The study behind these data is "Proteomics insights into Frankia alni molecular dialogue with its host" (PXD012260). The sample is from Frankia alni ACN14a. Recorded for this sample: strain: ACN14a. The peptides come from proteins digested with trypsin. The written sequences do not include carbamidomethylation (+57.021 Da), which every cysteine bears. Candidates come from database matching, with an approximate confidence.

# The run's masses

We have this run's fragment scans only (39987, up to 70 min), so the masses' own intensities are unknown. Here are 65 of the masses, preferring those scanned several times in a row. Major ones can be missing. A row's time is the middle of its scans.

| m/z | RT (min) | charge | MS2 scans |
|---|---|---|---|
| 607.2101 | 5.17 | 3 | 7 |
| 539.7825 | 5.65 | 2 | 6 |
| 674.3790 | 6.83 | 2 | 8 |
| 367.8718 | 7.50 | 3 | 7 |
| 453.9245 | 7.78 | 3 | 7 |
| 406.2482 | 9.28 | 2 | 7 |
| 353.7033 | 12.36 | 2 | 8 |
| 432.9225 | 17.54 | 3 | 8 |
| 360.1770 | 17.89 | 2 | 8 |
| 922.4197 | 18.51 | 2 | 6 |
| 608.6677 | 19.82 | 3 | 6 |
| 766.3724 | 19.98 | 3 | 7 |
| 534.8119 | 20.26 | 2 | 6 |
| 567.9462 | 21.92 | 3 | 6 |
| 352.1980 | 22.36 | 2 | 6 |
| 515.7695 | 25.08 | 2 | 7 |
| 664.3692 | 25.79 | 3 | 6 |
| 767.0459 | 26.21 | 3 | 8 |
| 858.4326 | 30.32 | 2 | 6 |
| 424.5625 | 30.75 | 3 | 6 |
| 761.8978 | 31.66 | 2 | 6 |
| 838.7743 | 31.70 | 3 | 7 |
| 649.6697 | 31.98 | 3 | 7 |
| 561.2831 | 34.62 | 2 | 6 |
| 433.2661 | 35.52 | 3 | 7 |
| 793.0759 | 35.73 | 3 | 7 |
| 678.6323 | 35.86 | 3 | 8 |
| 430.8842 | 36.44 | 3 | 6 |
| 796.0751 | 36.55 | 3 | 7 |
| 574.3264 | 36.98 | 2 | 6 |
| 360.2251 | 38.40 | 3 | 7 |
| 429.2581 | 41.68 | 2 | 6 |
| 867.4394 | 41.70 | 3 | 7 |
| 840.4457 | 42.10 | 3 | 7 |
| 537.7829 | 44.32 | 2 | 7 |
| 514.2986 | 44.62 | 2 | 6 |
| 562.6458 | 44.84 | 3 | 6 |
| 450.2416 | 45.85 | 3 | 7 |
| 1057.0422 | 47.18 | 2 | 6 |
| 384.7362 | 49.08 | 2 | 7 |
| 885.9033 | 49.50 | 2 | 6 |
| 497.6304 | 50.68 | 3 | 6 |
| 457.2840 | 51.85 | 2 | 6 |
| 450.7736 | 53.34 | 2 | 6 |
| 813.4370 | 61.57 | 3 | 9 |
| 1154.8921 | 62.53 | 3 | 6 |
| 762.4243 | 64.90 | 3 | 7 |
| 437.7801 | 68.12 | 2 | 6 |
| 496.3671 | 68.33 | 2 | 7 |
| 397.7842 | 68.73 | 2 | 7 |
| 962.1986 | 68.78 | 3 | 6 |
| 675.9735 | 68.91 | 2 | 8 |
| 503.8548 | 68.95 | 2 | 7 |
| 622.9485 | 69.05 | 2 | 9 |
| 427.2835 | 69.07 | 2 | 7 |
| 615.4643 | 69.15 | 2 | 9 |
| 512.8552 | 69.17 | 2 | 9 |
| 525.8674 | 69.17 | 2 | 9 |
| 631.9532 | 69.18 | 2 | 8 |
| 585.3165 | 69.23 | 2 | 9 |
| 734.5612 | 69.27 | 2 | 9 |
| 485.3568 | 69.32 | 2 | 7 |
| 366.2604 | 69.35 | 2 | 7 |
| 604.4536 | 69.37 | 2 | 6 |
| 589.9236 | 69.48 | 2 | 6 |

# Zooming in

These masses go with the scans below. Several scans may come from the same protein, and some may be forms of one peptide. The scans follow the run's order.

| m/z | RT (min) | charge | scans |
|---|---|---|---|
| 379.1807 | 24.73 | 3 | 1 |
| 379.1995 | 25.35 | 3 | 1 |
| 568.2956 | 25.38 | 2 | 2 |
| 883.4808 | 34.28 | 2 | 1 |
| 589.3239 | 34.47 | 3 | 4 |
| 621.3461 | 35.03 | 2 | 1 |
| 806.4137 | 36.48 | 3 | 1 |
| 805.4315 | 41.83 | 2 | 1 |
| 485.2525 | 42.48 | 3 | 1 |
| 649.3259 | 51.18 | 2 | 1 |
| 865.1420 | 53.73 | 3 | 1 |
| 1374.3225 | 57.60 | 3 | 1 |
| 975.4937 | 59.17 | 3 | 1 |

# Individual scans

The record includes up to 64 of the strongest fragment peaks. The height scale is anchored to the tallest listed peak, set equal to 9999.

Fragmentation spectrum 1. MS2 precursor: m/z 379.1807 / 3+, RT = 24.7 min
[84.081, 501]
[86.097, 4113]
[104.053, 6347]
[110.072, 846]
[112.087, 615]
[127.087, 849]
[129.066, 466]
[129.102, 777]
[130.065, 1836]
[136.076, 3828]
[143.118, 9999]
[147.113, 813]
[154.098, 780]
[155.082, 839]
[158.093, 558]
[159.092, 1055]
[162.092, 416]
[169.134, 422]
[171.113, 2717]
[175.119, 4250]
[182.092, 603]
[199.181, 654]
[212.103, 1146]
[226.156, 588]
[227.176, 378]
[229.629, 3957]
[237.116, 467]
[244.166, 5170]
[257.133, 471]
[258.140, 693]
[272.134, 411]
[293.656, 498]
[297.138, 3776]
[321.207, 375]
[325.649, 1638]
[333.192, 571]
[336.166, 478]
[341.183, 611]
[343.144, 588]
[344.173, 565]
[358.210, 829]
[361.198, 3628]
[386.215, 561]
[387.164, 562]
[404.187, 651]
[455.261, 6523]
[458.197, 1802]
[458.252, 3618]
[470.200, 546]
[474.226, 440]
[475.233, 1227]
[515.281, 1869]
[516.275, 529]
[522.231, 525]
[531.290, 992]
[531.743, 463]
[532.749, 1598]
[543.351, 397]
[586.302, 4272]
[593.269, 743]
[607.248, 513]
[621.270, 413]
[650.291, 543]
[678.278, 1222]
Possible sequences:
- ADRDYGPWR (confidence 99%)
Source protein: Hydrolase (FRAAL3995, Q0RIN1)
Identified fragments: {"y1+": 175.119, "y2+": 361.198, "y3+": 458.252, "y3++": 229.629, "y4+": 515.281, "y4++": 258.140, "y7++": 475.233, "y8++": 532.749, "b4+": 458.197, "b5+": 621.270, "b6+": 678.278, "y1-NH3+": 158.093, "y2-NH3+": 344.173, "a5+": 593.269, "a6+": 650.291, "internal-DRD": 387.164, "imm R-NH3": 112.087, "imm Y": 136.076, "imm W": 159.092}

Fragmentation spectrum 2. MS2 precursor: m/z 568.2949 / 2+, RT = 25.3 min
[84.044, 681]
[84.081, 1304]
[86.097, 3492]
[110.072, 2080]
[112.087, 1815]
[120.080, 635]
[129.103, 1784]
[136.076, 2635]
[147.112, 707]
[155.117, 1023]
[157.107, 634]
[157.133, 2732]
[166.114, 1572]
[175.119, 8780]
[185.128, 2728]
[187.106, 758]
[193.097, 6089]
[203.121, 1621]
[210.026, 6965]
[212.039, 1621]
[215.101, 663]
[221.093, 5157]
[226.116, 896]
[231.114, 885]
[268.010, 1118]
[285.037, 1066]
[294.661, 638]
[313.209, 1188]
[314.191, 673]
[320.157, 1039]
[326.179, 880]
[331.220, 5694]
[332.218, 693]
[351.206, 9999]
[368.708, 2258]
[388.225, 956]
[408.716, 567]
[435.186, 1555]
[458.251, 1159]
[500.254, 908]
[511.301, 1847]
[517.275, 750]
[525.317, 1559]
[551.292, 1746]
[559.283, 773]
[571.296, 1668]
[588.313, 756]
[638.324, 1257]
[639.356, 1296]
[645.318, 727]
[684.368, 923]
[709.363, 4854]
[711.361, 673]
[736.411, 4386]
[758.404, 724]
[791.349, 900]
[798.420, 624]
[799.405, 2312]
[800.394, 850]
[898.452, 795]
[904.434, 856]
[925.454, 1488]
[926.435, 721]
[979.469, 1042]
Possible sequences:
- GYVDLAADRR (confidence 99%)
Source protein: Hydrolase (FRAAL3995, Q0RIN1)
Identified fragments: {"y1+": 175.119, "y2+": 331.220, "y4+": 517.275, "y5+": 588.313, "y5++": 294.661, "y6++": 351.206, "y7++": 408.716, "y8++": 458.251, "b2+": 221.093, "b3+": 320.157, "b4+": 435.186, "y1-H2O+": 157.107, "y2-H2O+": 313.209, "y2-NH3+": 314.191, "y4-NH3+": 500.254, "y5-NH3+": 571.296, "y6-NH3+": 684.368, "y7-H2O+": 798.420, "y7-NH3+": 799.405, "y8-NH3+": 898.452, "a2+": 193.097, "parent-H2O++": 559.283, "internal-LA-CO": 157.133, "internal-LA": 185.128, "internal-VD-CO": 187.106, "internal-VD": 215.101, "imm L/I": 86.097, "imm R-NH3": 112.087, "imm Y": 136.076}

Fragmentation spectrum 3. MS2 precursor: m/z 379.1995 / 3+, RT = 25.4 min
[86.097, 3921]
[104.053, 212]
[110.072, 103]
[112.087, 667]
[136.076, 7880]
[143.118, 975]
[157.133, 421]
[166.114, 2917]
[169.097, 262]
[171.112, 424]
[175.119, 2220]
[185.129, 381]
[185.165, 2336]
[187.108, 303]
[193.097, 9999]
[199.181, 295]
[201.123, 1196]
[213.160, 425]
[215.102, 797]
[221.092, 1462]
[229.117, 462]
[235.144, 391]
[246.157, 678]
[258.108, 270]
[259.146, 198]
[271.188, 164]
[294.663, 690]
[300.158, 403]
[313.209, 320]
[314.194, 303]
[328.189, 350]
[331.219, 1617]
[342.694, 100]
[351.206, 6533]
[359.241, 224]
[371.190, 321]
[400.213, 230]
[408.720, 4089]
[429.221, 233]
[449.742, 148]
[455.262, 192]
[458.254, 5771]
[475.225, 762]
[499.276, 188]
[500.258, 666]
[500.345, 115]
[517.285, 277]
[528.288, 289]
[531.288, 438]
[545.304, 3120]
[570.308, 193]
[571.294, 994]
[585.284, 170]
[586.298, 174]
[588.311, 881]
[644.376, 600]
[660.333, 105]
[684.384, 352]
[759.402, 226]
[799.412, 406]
The same neutral mass as scan 2, in a different charge state and at about the same time. The peaks in common include scan 2's b2+, y1+, y2+, y4+, y5++, y6++, y7++ and y8++.
Possible sequences:
- GYVDLAADRR (confidence 99%)
Source protein: Hydrolase (FRAAL3995, Q0RIN1)
Identified fragments: {"y1+": 175.119, "y2+": 331.219, "y2++": 166.114, "y4+": 517.285, "y4++": 259.146, "y5++": 294.663, "y6++": 351.206, "y7++": 408.720, "y8++": 458.254, "b2+": 221.092, "y2-H2O+": 313.209, "y2-NH3+": 314.194, "y3-NH3+": 429.221, "y4-H2O+": 499.276, "y4-NH3+": 500.258, "y5-H2O+": 570.308, "y5-NH3+": 571.294, "y6-NH3+": 684.384, "y6-NH3++": 342.694, "y7-NH3+": 799.412, "y8-NH3++": 449.742, "a2+": 193.097, "internal-LA-CO": 157.133, "internal-LA": 185.129, "internal-VD-CO": 187.108, "internal-DL-CO": 201.123, "internal-VD": 215.102, "internal-DL": 229.117, "internal-AAD": 258.108, "internal-DLA": 300.158, "internal-VDL": 328.189, "internal-DLAA": 371.190, "imm L/I": 86.097, "imm R-NH3": 112.087, "imm Y": 136.076}

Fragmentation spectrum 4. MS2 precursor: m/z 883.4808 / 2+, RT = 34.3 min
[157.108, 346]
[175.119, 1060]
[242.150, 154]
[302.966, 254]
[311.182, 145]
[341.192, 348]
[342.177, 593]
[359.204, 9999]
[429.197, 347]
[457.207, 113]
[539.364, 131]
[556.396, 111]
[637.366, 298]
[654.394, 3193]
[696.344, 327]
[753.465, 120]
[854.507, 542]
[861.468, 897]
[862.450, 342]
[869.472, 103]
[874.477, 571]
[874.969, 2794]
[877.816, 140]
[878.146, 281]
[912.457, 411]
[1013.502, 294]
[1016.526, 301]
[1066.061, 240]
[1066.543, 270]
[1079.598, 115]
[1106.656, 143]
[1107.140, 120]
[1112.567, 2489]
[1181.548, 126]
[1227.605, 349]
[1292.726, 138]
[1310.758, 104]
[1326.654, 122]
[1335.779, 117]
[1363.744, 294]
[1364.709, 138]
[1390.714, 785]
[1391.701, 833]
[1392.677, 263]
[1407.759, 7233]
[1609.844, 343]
Possible sequences:
- RAVIVDVTPQVNDPSR (confidence 99%)
Source protein: Hydrolase (FRAAL3995, Q0RIN1)
Identified fragments: {"y1+": 175.119, "y3+": 359.204, "y8+": 912.457, "y9+": 1013.502, "y10+": 1112.567, "y11+": 1227.605, "y12+": 1326.654, "y15+": 1609.844, "b5+": 539.364, "b6+": 654.394, "b7+": 753.465, "b8+": 854.507, "b12+": 1292.726, "b13+": 1407.759, "y1-H2O+": 157.108, "y3-H2O+": 341.192, "y3-NH3+": 342.177, "y4-NH3+": 457.207, "b6-NH3+": 637.366, "b13-NH3+": 1390.714, "parent-H2O++": 874.477, "parent-NH3++": 874.969}

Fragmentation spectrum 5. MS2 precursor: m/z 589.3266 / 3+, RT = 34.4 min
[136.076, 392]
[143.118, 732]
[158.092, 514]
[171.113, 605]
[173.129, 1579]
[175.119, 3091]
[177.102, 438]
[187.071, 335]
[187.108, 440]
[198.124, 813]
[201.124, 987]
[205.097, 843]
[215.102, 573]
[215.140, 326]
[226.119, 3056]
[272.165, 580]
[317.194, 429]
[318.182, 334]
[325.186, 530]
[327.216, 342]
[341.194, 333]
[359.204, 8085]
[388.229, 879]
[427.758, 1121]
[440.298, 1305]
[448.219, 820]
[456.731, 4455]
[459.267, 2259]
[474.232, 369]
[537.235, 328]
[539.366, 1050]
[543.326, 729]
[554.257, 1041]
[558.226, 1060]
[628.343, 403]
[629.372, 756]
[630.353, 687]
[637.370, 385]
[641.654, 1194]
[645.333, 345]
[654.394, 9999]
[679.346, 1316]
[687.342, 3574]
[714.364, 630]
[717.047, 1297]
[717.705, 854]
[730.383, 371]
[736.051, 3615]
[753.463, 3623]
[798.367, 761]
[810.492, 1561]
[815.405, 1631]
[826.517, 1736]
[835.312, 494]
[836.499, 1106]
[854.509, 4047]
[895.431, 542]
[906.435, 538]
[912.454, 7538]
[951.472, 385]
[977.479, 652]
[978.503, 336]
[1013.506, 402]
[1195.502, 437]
The same neutral mass as scan 4, at another charge and at about the same time. Recurring here: scan 4's b5+, b6+, b7+, b8+, y1+, y3+, y8+ and y9+.
Possible sequences:
- RAVIVDVTPQVNDPSR (confidence 90%)
Source protein: Hydrolase (FRAAL3995, Q0RIN1)
Identified fragments: {"y1+": 175.119, "y3+": 359.204, "y4+": 474.232, "y6+": 687.342, "y7+": 815.405, "y8+": 912.454, "y8++": 456.731, "y9+": 1013.506, "b3+": 327.216, "b4+": 440.298, "b5+": 539.366, "b6+": 654.394, "b7+": 753.463, "b8+": 854.509, "b8++": 427.758, "y1-NH3+": 158.092, "y3-H2O+": 341.194, "y7-NH3+": 798.367, "y8-NH3+": 895.431, "y8-NH3++": 448.219, "b6-NH3+": 637.370, "b8-H2O+": 836.499, "a8+": 826.517, "internal-AV-CO": 143.118, "internal-AV": 171.113, "internal-VT-CO": 173.129, "internal-VD-CO": 187.108, "internal-PQ-CO": 198.124, "internal-VT": 201.124, "internal-VD": 215.102, "internal-PQ": 226.119, "internal-PQV": 325.186, "internal-PQVND": 554.257}

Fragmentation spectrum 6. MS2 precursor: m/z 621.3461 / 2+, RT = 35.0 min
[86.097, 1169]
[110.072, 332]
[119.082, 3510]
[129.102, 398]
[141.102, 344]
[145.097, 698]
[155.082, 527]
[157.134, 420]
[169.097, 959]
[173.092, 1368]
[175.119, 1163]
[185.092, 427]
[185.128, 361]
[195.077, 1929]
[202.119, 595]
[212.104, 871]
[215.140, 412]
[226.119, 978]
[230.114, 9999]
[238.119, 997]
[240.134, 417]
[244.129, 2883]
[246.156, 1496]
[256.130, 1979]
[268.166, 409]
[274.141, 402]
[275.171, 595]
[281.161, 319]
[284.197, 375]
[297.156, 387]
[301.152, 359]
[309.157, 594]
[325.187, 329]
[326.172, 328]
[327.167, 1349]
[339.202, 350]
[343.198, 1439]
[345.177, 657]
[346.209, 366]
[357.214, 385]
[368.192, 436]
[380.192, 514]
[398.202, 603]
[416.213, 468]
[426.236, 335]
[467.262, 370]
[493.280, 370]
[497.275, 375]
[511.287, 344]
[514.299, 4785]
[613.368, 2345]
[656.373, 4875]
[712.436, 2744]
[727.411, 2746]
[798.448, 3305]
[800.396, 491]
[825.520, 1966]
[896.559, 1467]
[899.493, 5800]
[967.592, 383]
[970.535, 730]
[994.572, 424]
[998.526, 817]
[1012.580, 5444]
Possible sequences:
- TQLTAAPLAEAR (confidence 99%)
Source protein: 2,3-PDG dependent phosphoglycerate mutase (pgmB, Q0RER8)
Identified fragments: {"y1+": 175.119, "y2+": 246.156, "y6+": 656.373, "y7+": 727.411, "y8+": 798.448, "y9+": 899.493, "y10+": 1012.580, "b2+": 230.114, "b3+": 343.198, "y10-H2O+": 994.572, "b2-H2O+": 212.104, "b3-H2O+": 325.187, "b3-NH3+": 326.172, "b4-H2O+": 426.236, "b5-H2O+": 497.275, "a2+": 202.119, "internal-AP-CO": 141.102, "internal-LA-CO": 157.134, "internal-AP": 169.097, "internal-LA": 185.128, "internal-LT": 215.140, "internal-TAA-H2O": 226.119, "internal-AAP": 240.134, "internal-TAA": 244.129, "internal-LTAA": 357.214, "imm L/I": 86.097}
Another precursor seems to contribute: ATTAALVVPAAGAK/2 at m/z 620.87, with b2+ 173.092, b3+ 274.141, y3+ 275.171, b4+ 345.177, y4+ 346.209, b5+ 416.213, y6+ 514.299, y7+ 613.368, y8+ 712.436, y9+ 825.520, y10+ 896.559, y11+ 967.592

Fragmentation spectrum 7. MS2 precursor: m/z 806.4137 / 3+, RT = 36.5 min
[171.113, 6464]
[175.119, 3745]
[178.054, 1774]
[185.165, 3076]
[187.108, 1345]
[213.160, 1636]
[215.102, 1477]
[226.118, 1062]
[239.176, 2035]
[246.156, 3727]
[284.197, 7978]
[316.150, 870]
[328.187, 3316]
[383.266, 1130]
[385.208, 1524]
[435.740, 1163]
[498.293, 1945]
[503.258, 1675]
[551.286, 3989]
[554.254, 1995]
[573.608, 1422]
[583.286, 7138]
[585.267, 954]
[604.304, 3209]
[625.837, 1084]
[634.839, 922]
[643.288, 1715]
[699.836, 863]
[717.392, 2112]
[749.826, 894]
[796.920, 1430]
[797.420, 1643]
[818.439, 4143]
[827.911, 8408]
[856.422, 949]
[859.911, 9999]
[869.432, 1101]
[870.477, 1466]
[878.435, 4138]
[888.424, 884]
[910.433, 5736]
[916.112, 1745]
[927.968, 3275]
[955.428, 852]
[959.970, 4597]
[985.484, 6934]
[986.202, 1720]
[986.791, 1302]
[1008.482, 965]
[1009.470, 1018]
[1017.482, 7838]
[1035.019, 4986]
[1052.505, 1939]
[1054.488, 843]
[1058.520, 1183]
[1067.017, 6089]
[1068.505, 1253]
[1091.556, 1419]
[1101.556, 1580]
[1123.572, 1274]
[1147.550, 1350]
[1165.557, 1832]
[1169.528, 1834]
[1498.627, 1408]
Possible sequences:
- AVIVDVTPQVNDPSRTM[Oxidation]TTAER with an M+1 precursor (confidence 90%)
Source protein: Hydrolase (FRAAL3995, Q0RIN1)
Identified fragments: {"y1+": 175.119, "y9+": 1068.505, "y10+": 1165.557, "y10++": 583.286, "y15++": 859.911, "y16++": 910.433, "y17++": 959.970, "y18++": 1017.482, "y19++": 1067.017, "b2+": 171.113, "b3+": 284.197, "b4+": 383.266, "b5+": 498.293, "y10-H2O+": 1147.550, "y10-CH4SO++": 551.286, "y15-CH4SO++": 827.911, "y16-CH4SO++": 878.435, "y17-CH4SO++": 927.968, "y18-CH4SO++": 985.484, "y18-H2O++": 1008.482, "y19-CH4SO++": 1035.019, "internal-VI-CO": 185.165, "internal-VD-CO": 187.108, "internal-VI": 213.160, "internal-VD": 215.102, "internal-PQ": 226.118, "internal-DVT": 316.150, "internal-IVD": 328.187, "internal-PQVND": 554.254}

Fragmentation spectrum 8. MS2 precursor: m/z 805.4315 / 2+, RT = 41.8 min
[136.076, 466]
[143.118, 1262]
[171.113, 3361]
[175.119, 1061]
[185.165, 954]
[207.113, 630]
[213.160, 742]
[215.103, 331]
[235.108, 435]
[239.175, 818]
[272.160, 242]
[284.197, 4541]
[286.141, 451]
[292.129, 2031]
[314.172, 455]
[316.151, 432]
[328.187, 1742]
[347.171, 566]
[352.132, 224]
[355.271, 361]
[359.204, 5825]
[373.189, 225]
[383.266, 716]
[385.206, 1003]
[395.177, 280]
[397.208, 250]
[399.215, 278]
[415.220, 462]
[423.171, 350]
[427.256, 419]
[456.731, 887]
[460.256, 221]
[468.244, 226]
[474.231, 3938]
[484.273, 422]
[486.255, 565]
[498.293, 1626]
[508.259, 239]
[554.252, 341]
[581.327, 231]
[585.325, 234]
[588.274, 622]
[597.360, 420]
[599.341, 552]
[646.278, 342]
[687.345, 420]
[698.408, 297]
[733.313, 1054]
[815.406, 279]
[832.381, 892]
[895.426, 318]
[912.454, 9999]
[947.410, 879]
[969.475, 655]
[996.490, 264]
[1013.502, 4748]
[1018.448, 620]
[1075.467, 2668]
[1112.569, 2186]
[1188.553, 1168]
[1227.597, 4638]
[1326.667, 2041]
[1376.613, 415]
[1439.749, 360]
Compared with scan 4, this peptide measures about 156.10 Da lighter. The peaks in common include scan 4's y1+, y3+, y8+, y9+, y10+, y11+ and y12+. Shifted by that mass: scan 4's b5+ to 383.266 (b4+ here), b6+ to 498.293 (b5+ here), b7+ to 597.360 (b6+ here), b8+ to 698.408 (b7+ here).
Possible sequences:
- AVIVDVTPQVNDPSR (confidence 99%)
Source protein: Hydrolase (FRAAL3995, Q0RIN1)
Identified fragments: {"y1+": 175.119, "y3+": 359.204, "y4+": 474.231, "y5+": 588.274, "y6+": 687.345, "y7+": 815.406, "y8+": 912.454, "y8++": 456.731, "y9+": 1013.502, "y10+": 1112.569, "y11+": 1227.597, "y12+": 1326.667, "y13+": 1439.749, "b2+": 171.113, "b3+": 284.197, "b4+": 383.266, "b5+": 498.293, "b6+": 597.360, "b7+": 698.408, "y8-NH3+": 895.426, "a2+": 143.118, "a4+": 355.271, "internal-VI-CO": 185.165, "internal-VI": 213.160, "internal-VD": 215.103, "internal-VDV": 314.172, "internal-DVT": 316.151, "internal-IVD": 328.187, "internal-VDVT": 415.220, "internal-VIVD": 427.256}
Another precursor seems to contribute: AYGMLGADVSGDPSDR/2 at m/z 805.86, with b2+ 235.108, b3+ 292.129, b4+ 423.171, y6+ 646.278, y7+ 733.313, y8+ 832.381, y9+ 947.410, y10+ 1018.448, y11+ 1075.467, y12+ 1188.553, y14+ 1376.613

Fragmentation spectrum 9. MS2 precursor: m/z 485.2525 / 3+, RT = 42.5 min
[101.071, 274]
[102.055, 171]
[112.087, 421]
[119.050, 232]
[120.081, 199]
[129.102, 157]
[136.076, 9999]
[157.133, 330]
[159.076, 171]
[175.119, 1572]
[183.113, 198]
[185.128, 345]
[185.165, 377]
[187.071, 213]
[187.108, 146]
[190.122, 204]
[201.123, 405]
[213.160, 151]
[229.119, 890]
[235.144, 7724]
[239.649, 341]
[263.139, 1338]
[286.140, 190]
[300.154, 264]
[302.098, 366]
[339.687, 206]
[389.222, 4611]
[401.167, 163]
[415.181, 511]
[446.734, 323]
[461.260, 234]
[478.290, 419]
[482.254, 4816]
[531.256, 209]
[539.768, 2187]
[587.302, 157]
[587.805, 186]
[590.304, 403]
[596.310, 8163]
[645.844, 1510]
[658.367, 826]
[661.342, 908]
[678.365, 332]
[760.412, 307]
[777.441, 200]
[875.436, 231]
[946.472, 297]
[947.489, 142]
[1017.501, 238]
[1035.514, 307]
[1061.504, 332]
Possible sequences:
- YVLDADVAEFRR (confidence 99%)
Source protein: Hydrolase (FRAAL3995, Q0RIN1)
Identified fragments: {"y1+": 175.119, "y3+": 478.290, "y3++": 239.649, "y5+": 678.365, "y5++": 339.687, "y6+": 777.441, "y6++": 389.222, "y7++": 446.734, "y8++": 482.254, "y9++": 539.768, "y10++": 596.310, "y11++": 645.844, "b2+": 263.139, "y3-NH3+": 461.260, "y4-NH3+": 590.304, "y5-NH3+": 661.342, "y6-NH3+": 760.412, "y7-NH3+": 875.436, "y8-NH3+": 946.472, "y9-NH3+": 1061.504, "y9-NH3++": 531.256, "y10-H2O++": 587.302, "a2+": 235.144, "internal-DA-CO": 159.076, "internal-VL-CO": 185.165, "internal-DA": 187.071, "internal-LD-CO": 201.123, "internal-VL": 213.160, "internal-LD": 229.119, "internal-ADV": 286.140, "internal-LDA": 300.154, "internal-DAD": 302.098, "internal-DADV": 401.167, "internal-LDAD": 415.181, "imm E": 102.055, "imm R-NH3": 112.087, "imm F": 120.081, "imm Y": 136.076, "y10-H2O++ M+1": 587.805}

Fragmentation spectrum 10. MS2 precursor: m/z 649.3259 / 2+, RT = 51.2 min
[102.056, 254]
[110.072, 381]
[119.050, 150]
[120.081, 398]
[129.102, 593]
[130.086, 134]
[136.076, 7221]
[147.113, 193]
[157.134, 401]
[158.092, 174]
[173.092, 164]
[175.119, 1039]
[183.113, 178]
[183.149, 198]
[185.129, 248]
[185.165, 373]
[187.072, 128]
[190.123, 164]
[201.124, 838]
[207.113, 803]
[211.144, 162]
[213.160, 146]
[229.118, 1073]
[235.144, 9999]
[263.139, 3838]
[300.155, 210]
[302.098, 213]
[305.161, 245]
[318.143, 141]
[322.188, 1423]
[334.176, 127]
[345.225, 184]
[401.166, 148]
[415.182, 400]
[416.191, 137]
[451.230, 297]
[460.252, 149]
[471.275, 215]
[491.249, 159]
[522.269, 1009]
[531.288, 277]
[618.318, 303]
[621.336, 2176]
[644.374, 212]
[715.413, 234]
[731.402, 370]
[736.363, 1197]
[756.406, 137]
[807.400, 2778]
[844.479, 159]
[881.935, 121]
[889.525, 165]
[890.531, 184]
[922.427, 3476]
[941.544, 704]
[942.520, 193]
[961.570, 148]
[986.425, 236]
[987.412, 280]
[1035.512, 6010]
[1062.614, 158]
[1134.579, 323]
Compared with scan 9, this peptide measures about 156.10 Da lighter. Recurring here: scan 9's b2+ and y1+. Shifted by that mass: scan 9's y3+ to 322.188 (y2+ here), y5+ to 522.269 (y4+ here), y6+ to 621.336 (y5+ here).
Possible sequences:
- YVLDADVAEFR (confidence 99%)
Source protein: Hydrolase (FRAAL3995, Q0RIN1)
Identified fragments: {"y1+": 175.119, "y2+": 322.188, "y3+": 451.230, "y4+": 522.269, "y5+": 621.336, "y6+": 736.363, "y7+": 807.400, "y8+": 922.427, "y9+": 1035.512, "y10+": 1134.579, "b2+": 263.139, "b4+": 491.249, "y1-NH3+": 158.092, "y2-NH3+": 305.161, "a2+": 235.144, "internal-VL-CO": 185.165, "internal-DA": 187.072, "internal-LD-CO": 201.124, "internal-VL": 213.160, "internal-LD": 229.118, "internal-LDA": 300.155, "internal-DAD": 302.098, "internal-DADV": 401.166, "internal-LDAD": 415.182, "imm E": 102.056, "imm F": 120.081, "imm Y": 136.076}

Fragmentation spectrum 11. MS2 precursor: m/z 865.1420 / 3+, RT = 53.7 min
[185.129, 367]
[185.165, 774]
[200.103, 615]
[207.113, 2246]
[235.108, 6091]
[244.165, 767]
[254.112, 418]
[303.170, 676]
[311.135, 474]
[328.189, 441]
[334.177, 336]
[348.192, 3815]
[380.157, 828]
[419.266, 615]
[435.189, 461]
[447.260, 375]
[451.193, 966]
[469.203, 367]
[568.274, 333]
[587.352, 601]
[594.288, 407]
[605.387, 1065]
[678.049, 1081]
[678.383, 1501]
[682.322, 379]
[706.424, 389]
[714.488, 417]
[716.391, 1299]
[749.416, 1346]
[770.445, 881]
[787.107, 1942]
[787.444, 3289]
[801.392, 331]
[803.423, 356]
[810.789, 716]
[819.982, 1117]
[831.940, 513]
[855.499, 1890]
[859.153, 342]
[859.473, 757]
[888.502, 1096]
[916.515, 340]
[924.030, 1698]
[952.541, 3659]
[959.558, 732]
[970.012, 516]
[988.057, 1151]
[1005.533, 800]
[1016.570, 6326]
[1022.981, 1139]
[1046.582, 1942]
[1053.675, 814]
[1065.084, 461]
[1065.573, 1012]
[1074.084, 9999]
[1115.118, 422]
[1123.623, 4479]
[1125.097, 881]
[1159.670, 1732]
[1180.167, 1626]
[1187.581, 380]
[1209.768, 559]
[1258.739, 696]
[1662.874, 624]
Possible sequences:
- YALVDGAGHAVQSDRPLELVTLIR (confidence 99%)
Source protein: Hydrolase (FRAAL3995, Q0RIN1)
Identified fragments: {"y6+": 714.488, "y9+": 1053.675, "y10+": 1209.768, "y10++": 605.387, "y12++": 706.424, "y13++": 770.445, "y14++": 819.982, "y15++": 855.499, "y16++": 924.030, "y17++": 952.541, "y18++": 988.057, "y19++": 1016.570, "y20++": 1074.084, "y21++": 1123.623, "y21+++": 749.416, "y22++": 1180.167, "y22+++": 787.107, "y23+++": 810.789, "b2+": 235.108, "b3+": 348.192, "b4+": 447.260, "y20-H2O++": 1065.084, "y20-NH3++": 1065.573, "a2+": 207.113, "a4+": 419.266, "parent-NH3+++": 859.473, "internal-AL": 185.129, "internal-LVD": 328.189, "y22+++ M+1": 787.444}

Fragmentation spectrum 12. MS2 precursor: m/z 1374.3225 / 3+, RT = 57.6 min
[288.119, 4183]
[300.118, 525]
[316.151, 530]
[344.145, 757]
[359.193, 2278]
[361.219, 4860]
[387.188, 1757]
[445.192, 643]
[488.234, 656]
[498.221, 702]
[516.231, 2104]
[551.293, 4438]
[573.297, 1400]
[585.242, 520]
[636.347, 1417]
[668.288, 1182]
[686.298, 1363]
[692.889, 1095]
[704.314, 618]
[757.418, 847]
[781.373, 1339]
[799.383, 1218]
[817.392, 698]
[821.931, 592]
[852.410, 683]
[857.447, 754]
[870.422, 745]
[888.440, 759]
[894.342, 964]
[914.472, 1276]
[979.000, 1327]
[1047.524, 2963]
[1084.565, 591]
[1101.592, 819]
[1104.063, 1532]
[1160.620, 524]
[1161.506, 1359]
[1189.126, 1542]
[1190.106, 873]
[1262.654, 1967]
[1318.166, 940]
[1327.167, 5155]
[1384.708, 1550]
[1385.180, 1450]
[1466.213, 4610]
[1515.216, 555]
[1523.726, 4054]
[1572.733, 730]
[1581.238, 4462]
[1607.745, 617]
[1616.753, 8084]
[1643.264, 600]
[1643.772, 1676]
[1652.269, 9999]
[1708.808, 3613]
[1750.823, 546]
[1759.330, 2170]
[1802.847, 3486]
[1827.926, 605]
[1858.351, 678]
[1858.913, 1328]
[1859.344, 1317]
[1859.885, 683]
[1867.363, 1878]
Possible sequences:
- ATDVESTLAADDYDEFGLLHENAEELGLPFAGRPDVSR with an M+1 precursor (confidence 99%)
Source protein: Hydrolase (FRAAL3995, Q0RIN1)
Identified fragments: {"y3+": 361.219, "y5+": 573.297, "y8+": 857.447, "y10+": 1101.592, "y10++": 551.293, "y12++": 636.347, "y13++": 692.889, "y14++": 757.418, "y15++": 821.931, "y17+": 1827.926, "y17++": 914.472, "y18++": 979.000, "y19++": 1047.524, "y20++": 1104.063, "y21++": 1160.620, "y22++": 1189.126, "y23++": 1262.654, "y24++": 1327.167, "y25++": 1384.708, "y26++": 1466.213, "y27++": 1523.726, "y28++": 1581.238, "y29++": 1616.753, "y30++": 1652.269, "y31++": 1708.808, "y32++": 1759.330, "y33++": 1802.847, "y34++": 1867.363, "b3+": 288.119, "b4+": 387.188, "b5+": 516.231, "b7+": 704.314, "b8+": 817.392, "b9+": 888.440, "y10-NH3+": 1084.565, "y24-H2O++": 1318.166, "y27-NH3++": 1515.216, "y28-NH3++": 1572.733, "y29-H2O++": 1607.745, "y30-H2O++": 1643.264, "y30-NH3++": 1643.772, "y32-NH3++": 1750.823, "y34-H2O++": 1858.351, "b5-H2O+": 498.221, "b6-H2O+": 585.242, "b7-H2O+": 686.298, "b8-H2O+": 799.383, "b9-H2O+": 870.422, "a4+": 359.193, "a5+": 488.234, "internal-TDV": 316.151, "internal-DVE": 344.145, "internal-TDVE": 445.192}

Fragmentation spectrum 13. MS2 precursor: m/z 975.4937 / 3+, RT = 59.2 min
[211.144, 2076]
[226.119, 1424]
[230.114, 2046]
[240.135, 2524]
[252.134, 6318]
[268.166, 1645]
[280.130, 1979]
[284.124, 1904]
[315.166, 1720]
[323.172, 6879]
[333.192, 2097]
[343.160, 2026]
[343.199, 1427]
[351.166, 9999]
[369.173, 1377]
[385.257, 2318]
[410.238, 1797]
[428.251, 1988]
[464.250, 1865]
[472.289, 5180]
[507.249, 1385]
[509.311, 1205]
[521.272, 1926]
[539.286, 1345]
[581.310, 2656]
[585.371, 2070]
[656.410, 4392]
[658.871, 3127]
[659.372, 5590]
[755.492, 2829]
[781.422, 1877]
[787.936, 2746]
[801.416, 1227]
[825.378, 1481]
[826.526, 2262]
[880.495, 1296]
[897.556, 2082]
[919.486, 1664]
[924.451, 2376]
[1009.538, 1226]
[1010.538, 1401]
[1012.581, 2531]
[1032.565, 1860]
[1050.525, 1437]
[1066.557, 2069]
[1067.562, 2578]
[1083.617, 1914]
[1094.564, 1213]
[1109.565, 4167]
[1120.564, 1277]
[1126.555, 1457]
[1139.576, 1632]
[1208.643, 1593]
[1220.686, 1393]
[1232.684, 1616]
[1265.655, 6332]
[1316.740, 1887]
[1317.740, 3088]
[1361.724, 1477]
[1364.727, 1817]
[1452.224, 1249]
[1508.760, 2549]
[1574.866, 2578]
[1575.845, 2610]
Possible sequences:
- GSVALVSGPPTYASFEEM[Oxidation]ADAAVALSPLR with an M+2 precursor (confidence 90%)
Source protein: Hydrolase (FRAAL3995, Q0RIN1)
Identified fragments: {"y3+": 385.257, "y4+": 472.289, "y5+": 585.371, "y6+": 656.410, "y8+": 826.526, "y9+": 897.556, "y10+": 1012.581, "y11+": 1083.617, "y21++": 1126.555, "b4+": 315.166, "b5+": 428.251, "b3-H2O+": 226.119, "b5-H2O+": 410.238, "b6-H2O+": 509.311, "internal-GPP": 252.134}

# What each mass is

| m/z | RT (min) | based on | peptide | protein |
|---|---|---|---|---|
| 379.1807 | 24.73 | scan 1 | ADRDYGPWR | Hydrolase (Q0RIN1) |
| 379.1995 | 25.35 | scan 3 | GYVDLAADRR | Hydrolase (Q0RIN1) |
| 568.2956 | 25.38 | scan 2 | GYVDLAADRR | Hydrolase (Q0RIN1) |
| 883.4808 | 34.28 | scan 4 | RAVIVDVTPQVNDPSR | Hydrolase (Q0RIN1) |
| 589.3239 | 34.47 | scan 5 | RAVIVDVTPQVNDPSR | Hydrolase (Q0RIN1) |
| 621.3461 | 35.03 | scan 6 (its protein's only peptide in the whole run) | TQLTAAPLAEAR | pgmB (rests on one peptide) |
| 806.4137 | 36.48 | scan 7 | AVIVDVTPQVNDPSRTM[Oxidation]TTAER with an M+1 precursor | Hydrolase (Q0RIN1) |
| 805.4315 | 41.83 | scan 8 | AVIVDVTPQVNDPSR | Hydrolase (Q0RIN1) |
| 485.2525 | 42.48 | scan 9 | YVLDADVAEFRR | Hydrolase (Q0RIN1) |
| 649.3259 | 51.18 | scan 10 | YVLDADVAEFR | Hydrolase (Q0RIN1) |
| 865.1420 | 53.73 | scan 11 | YALVDGAGHAVQSDRPLELVTLIR | Hydrolase (Q0RIN1) |
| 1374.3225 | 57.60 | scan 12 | ATDVESTLAADDYDEFGLLHENAEELGLPFAGRPDVSR with an M+1 precursor | Hydrolase (Q0RIN1) |
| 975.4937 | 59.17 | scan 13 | GSVALVSGPPTYASFEEM[Oxidation]ADAAVALSPLR with an M+2 precursor | Hydrolase (Q0RIN1) |

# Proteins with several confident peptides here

- Scans 1, 2, 3, 4, 5, 7, 8, 9, 10, 11, 12 and 13: 10 peptides of Hydrolase (FRAAL3995, Q0RIN1). These scans cover residues 2-49, 101-109, 151-202, 267-278 and 285-308 of its 314 residues.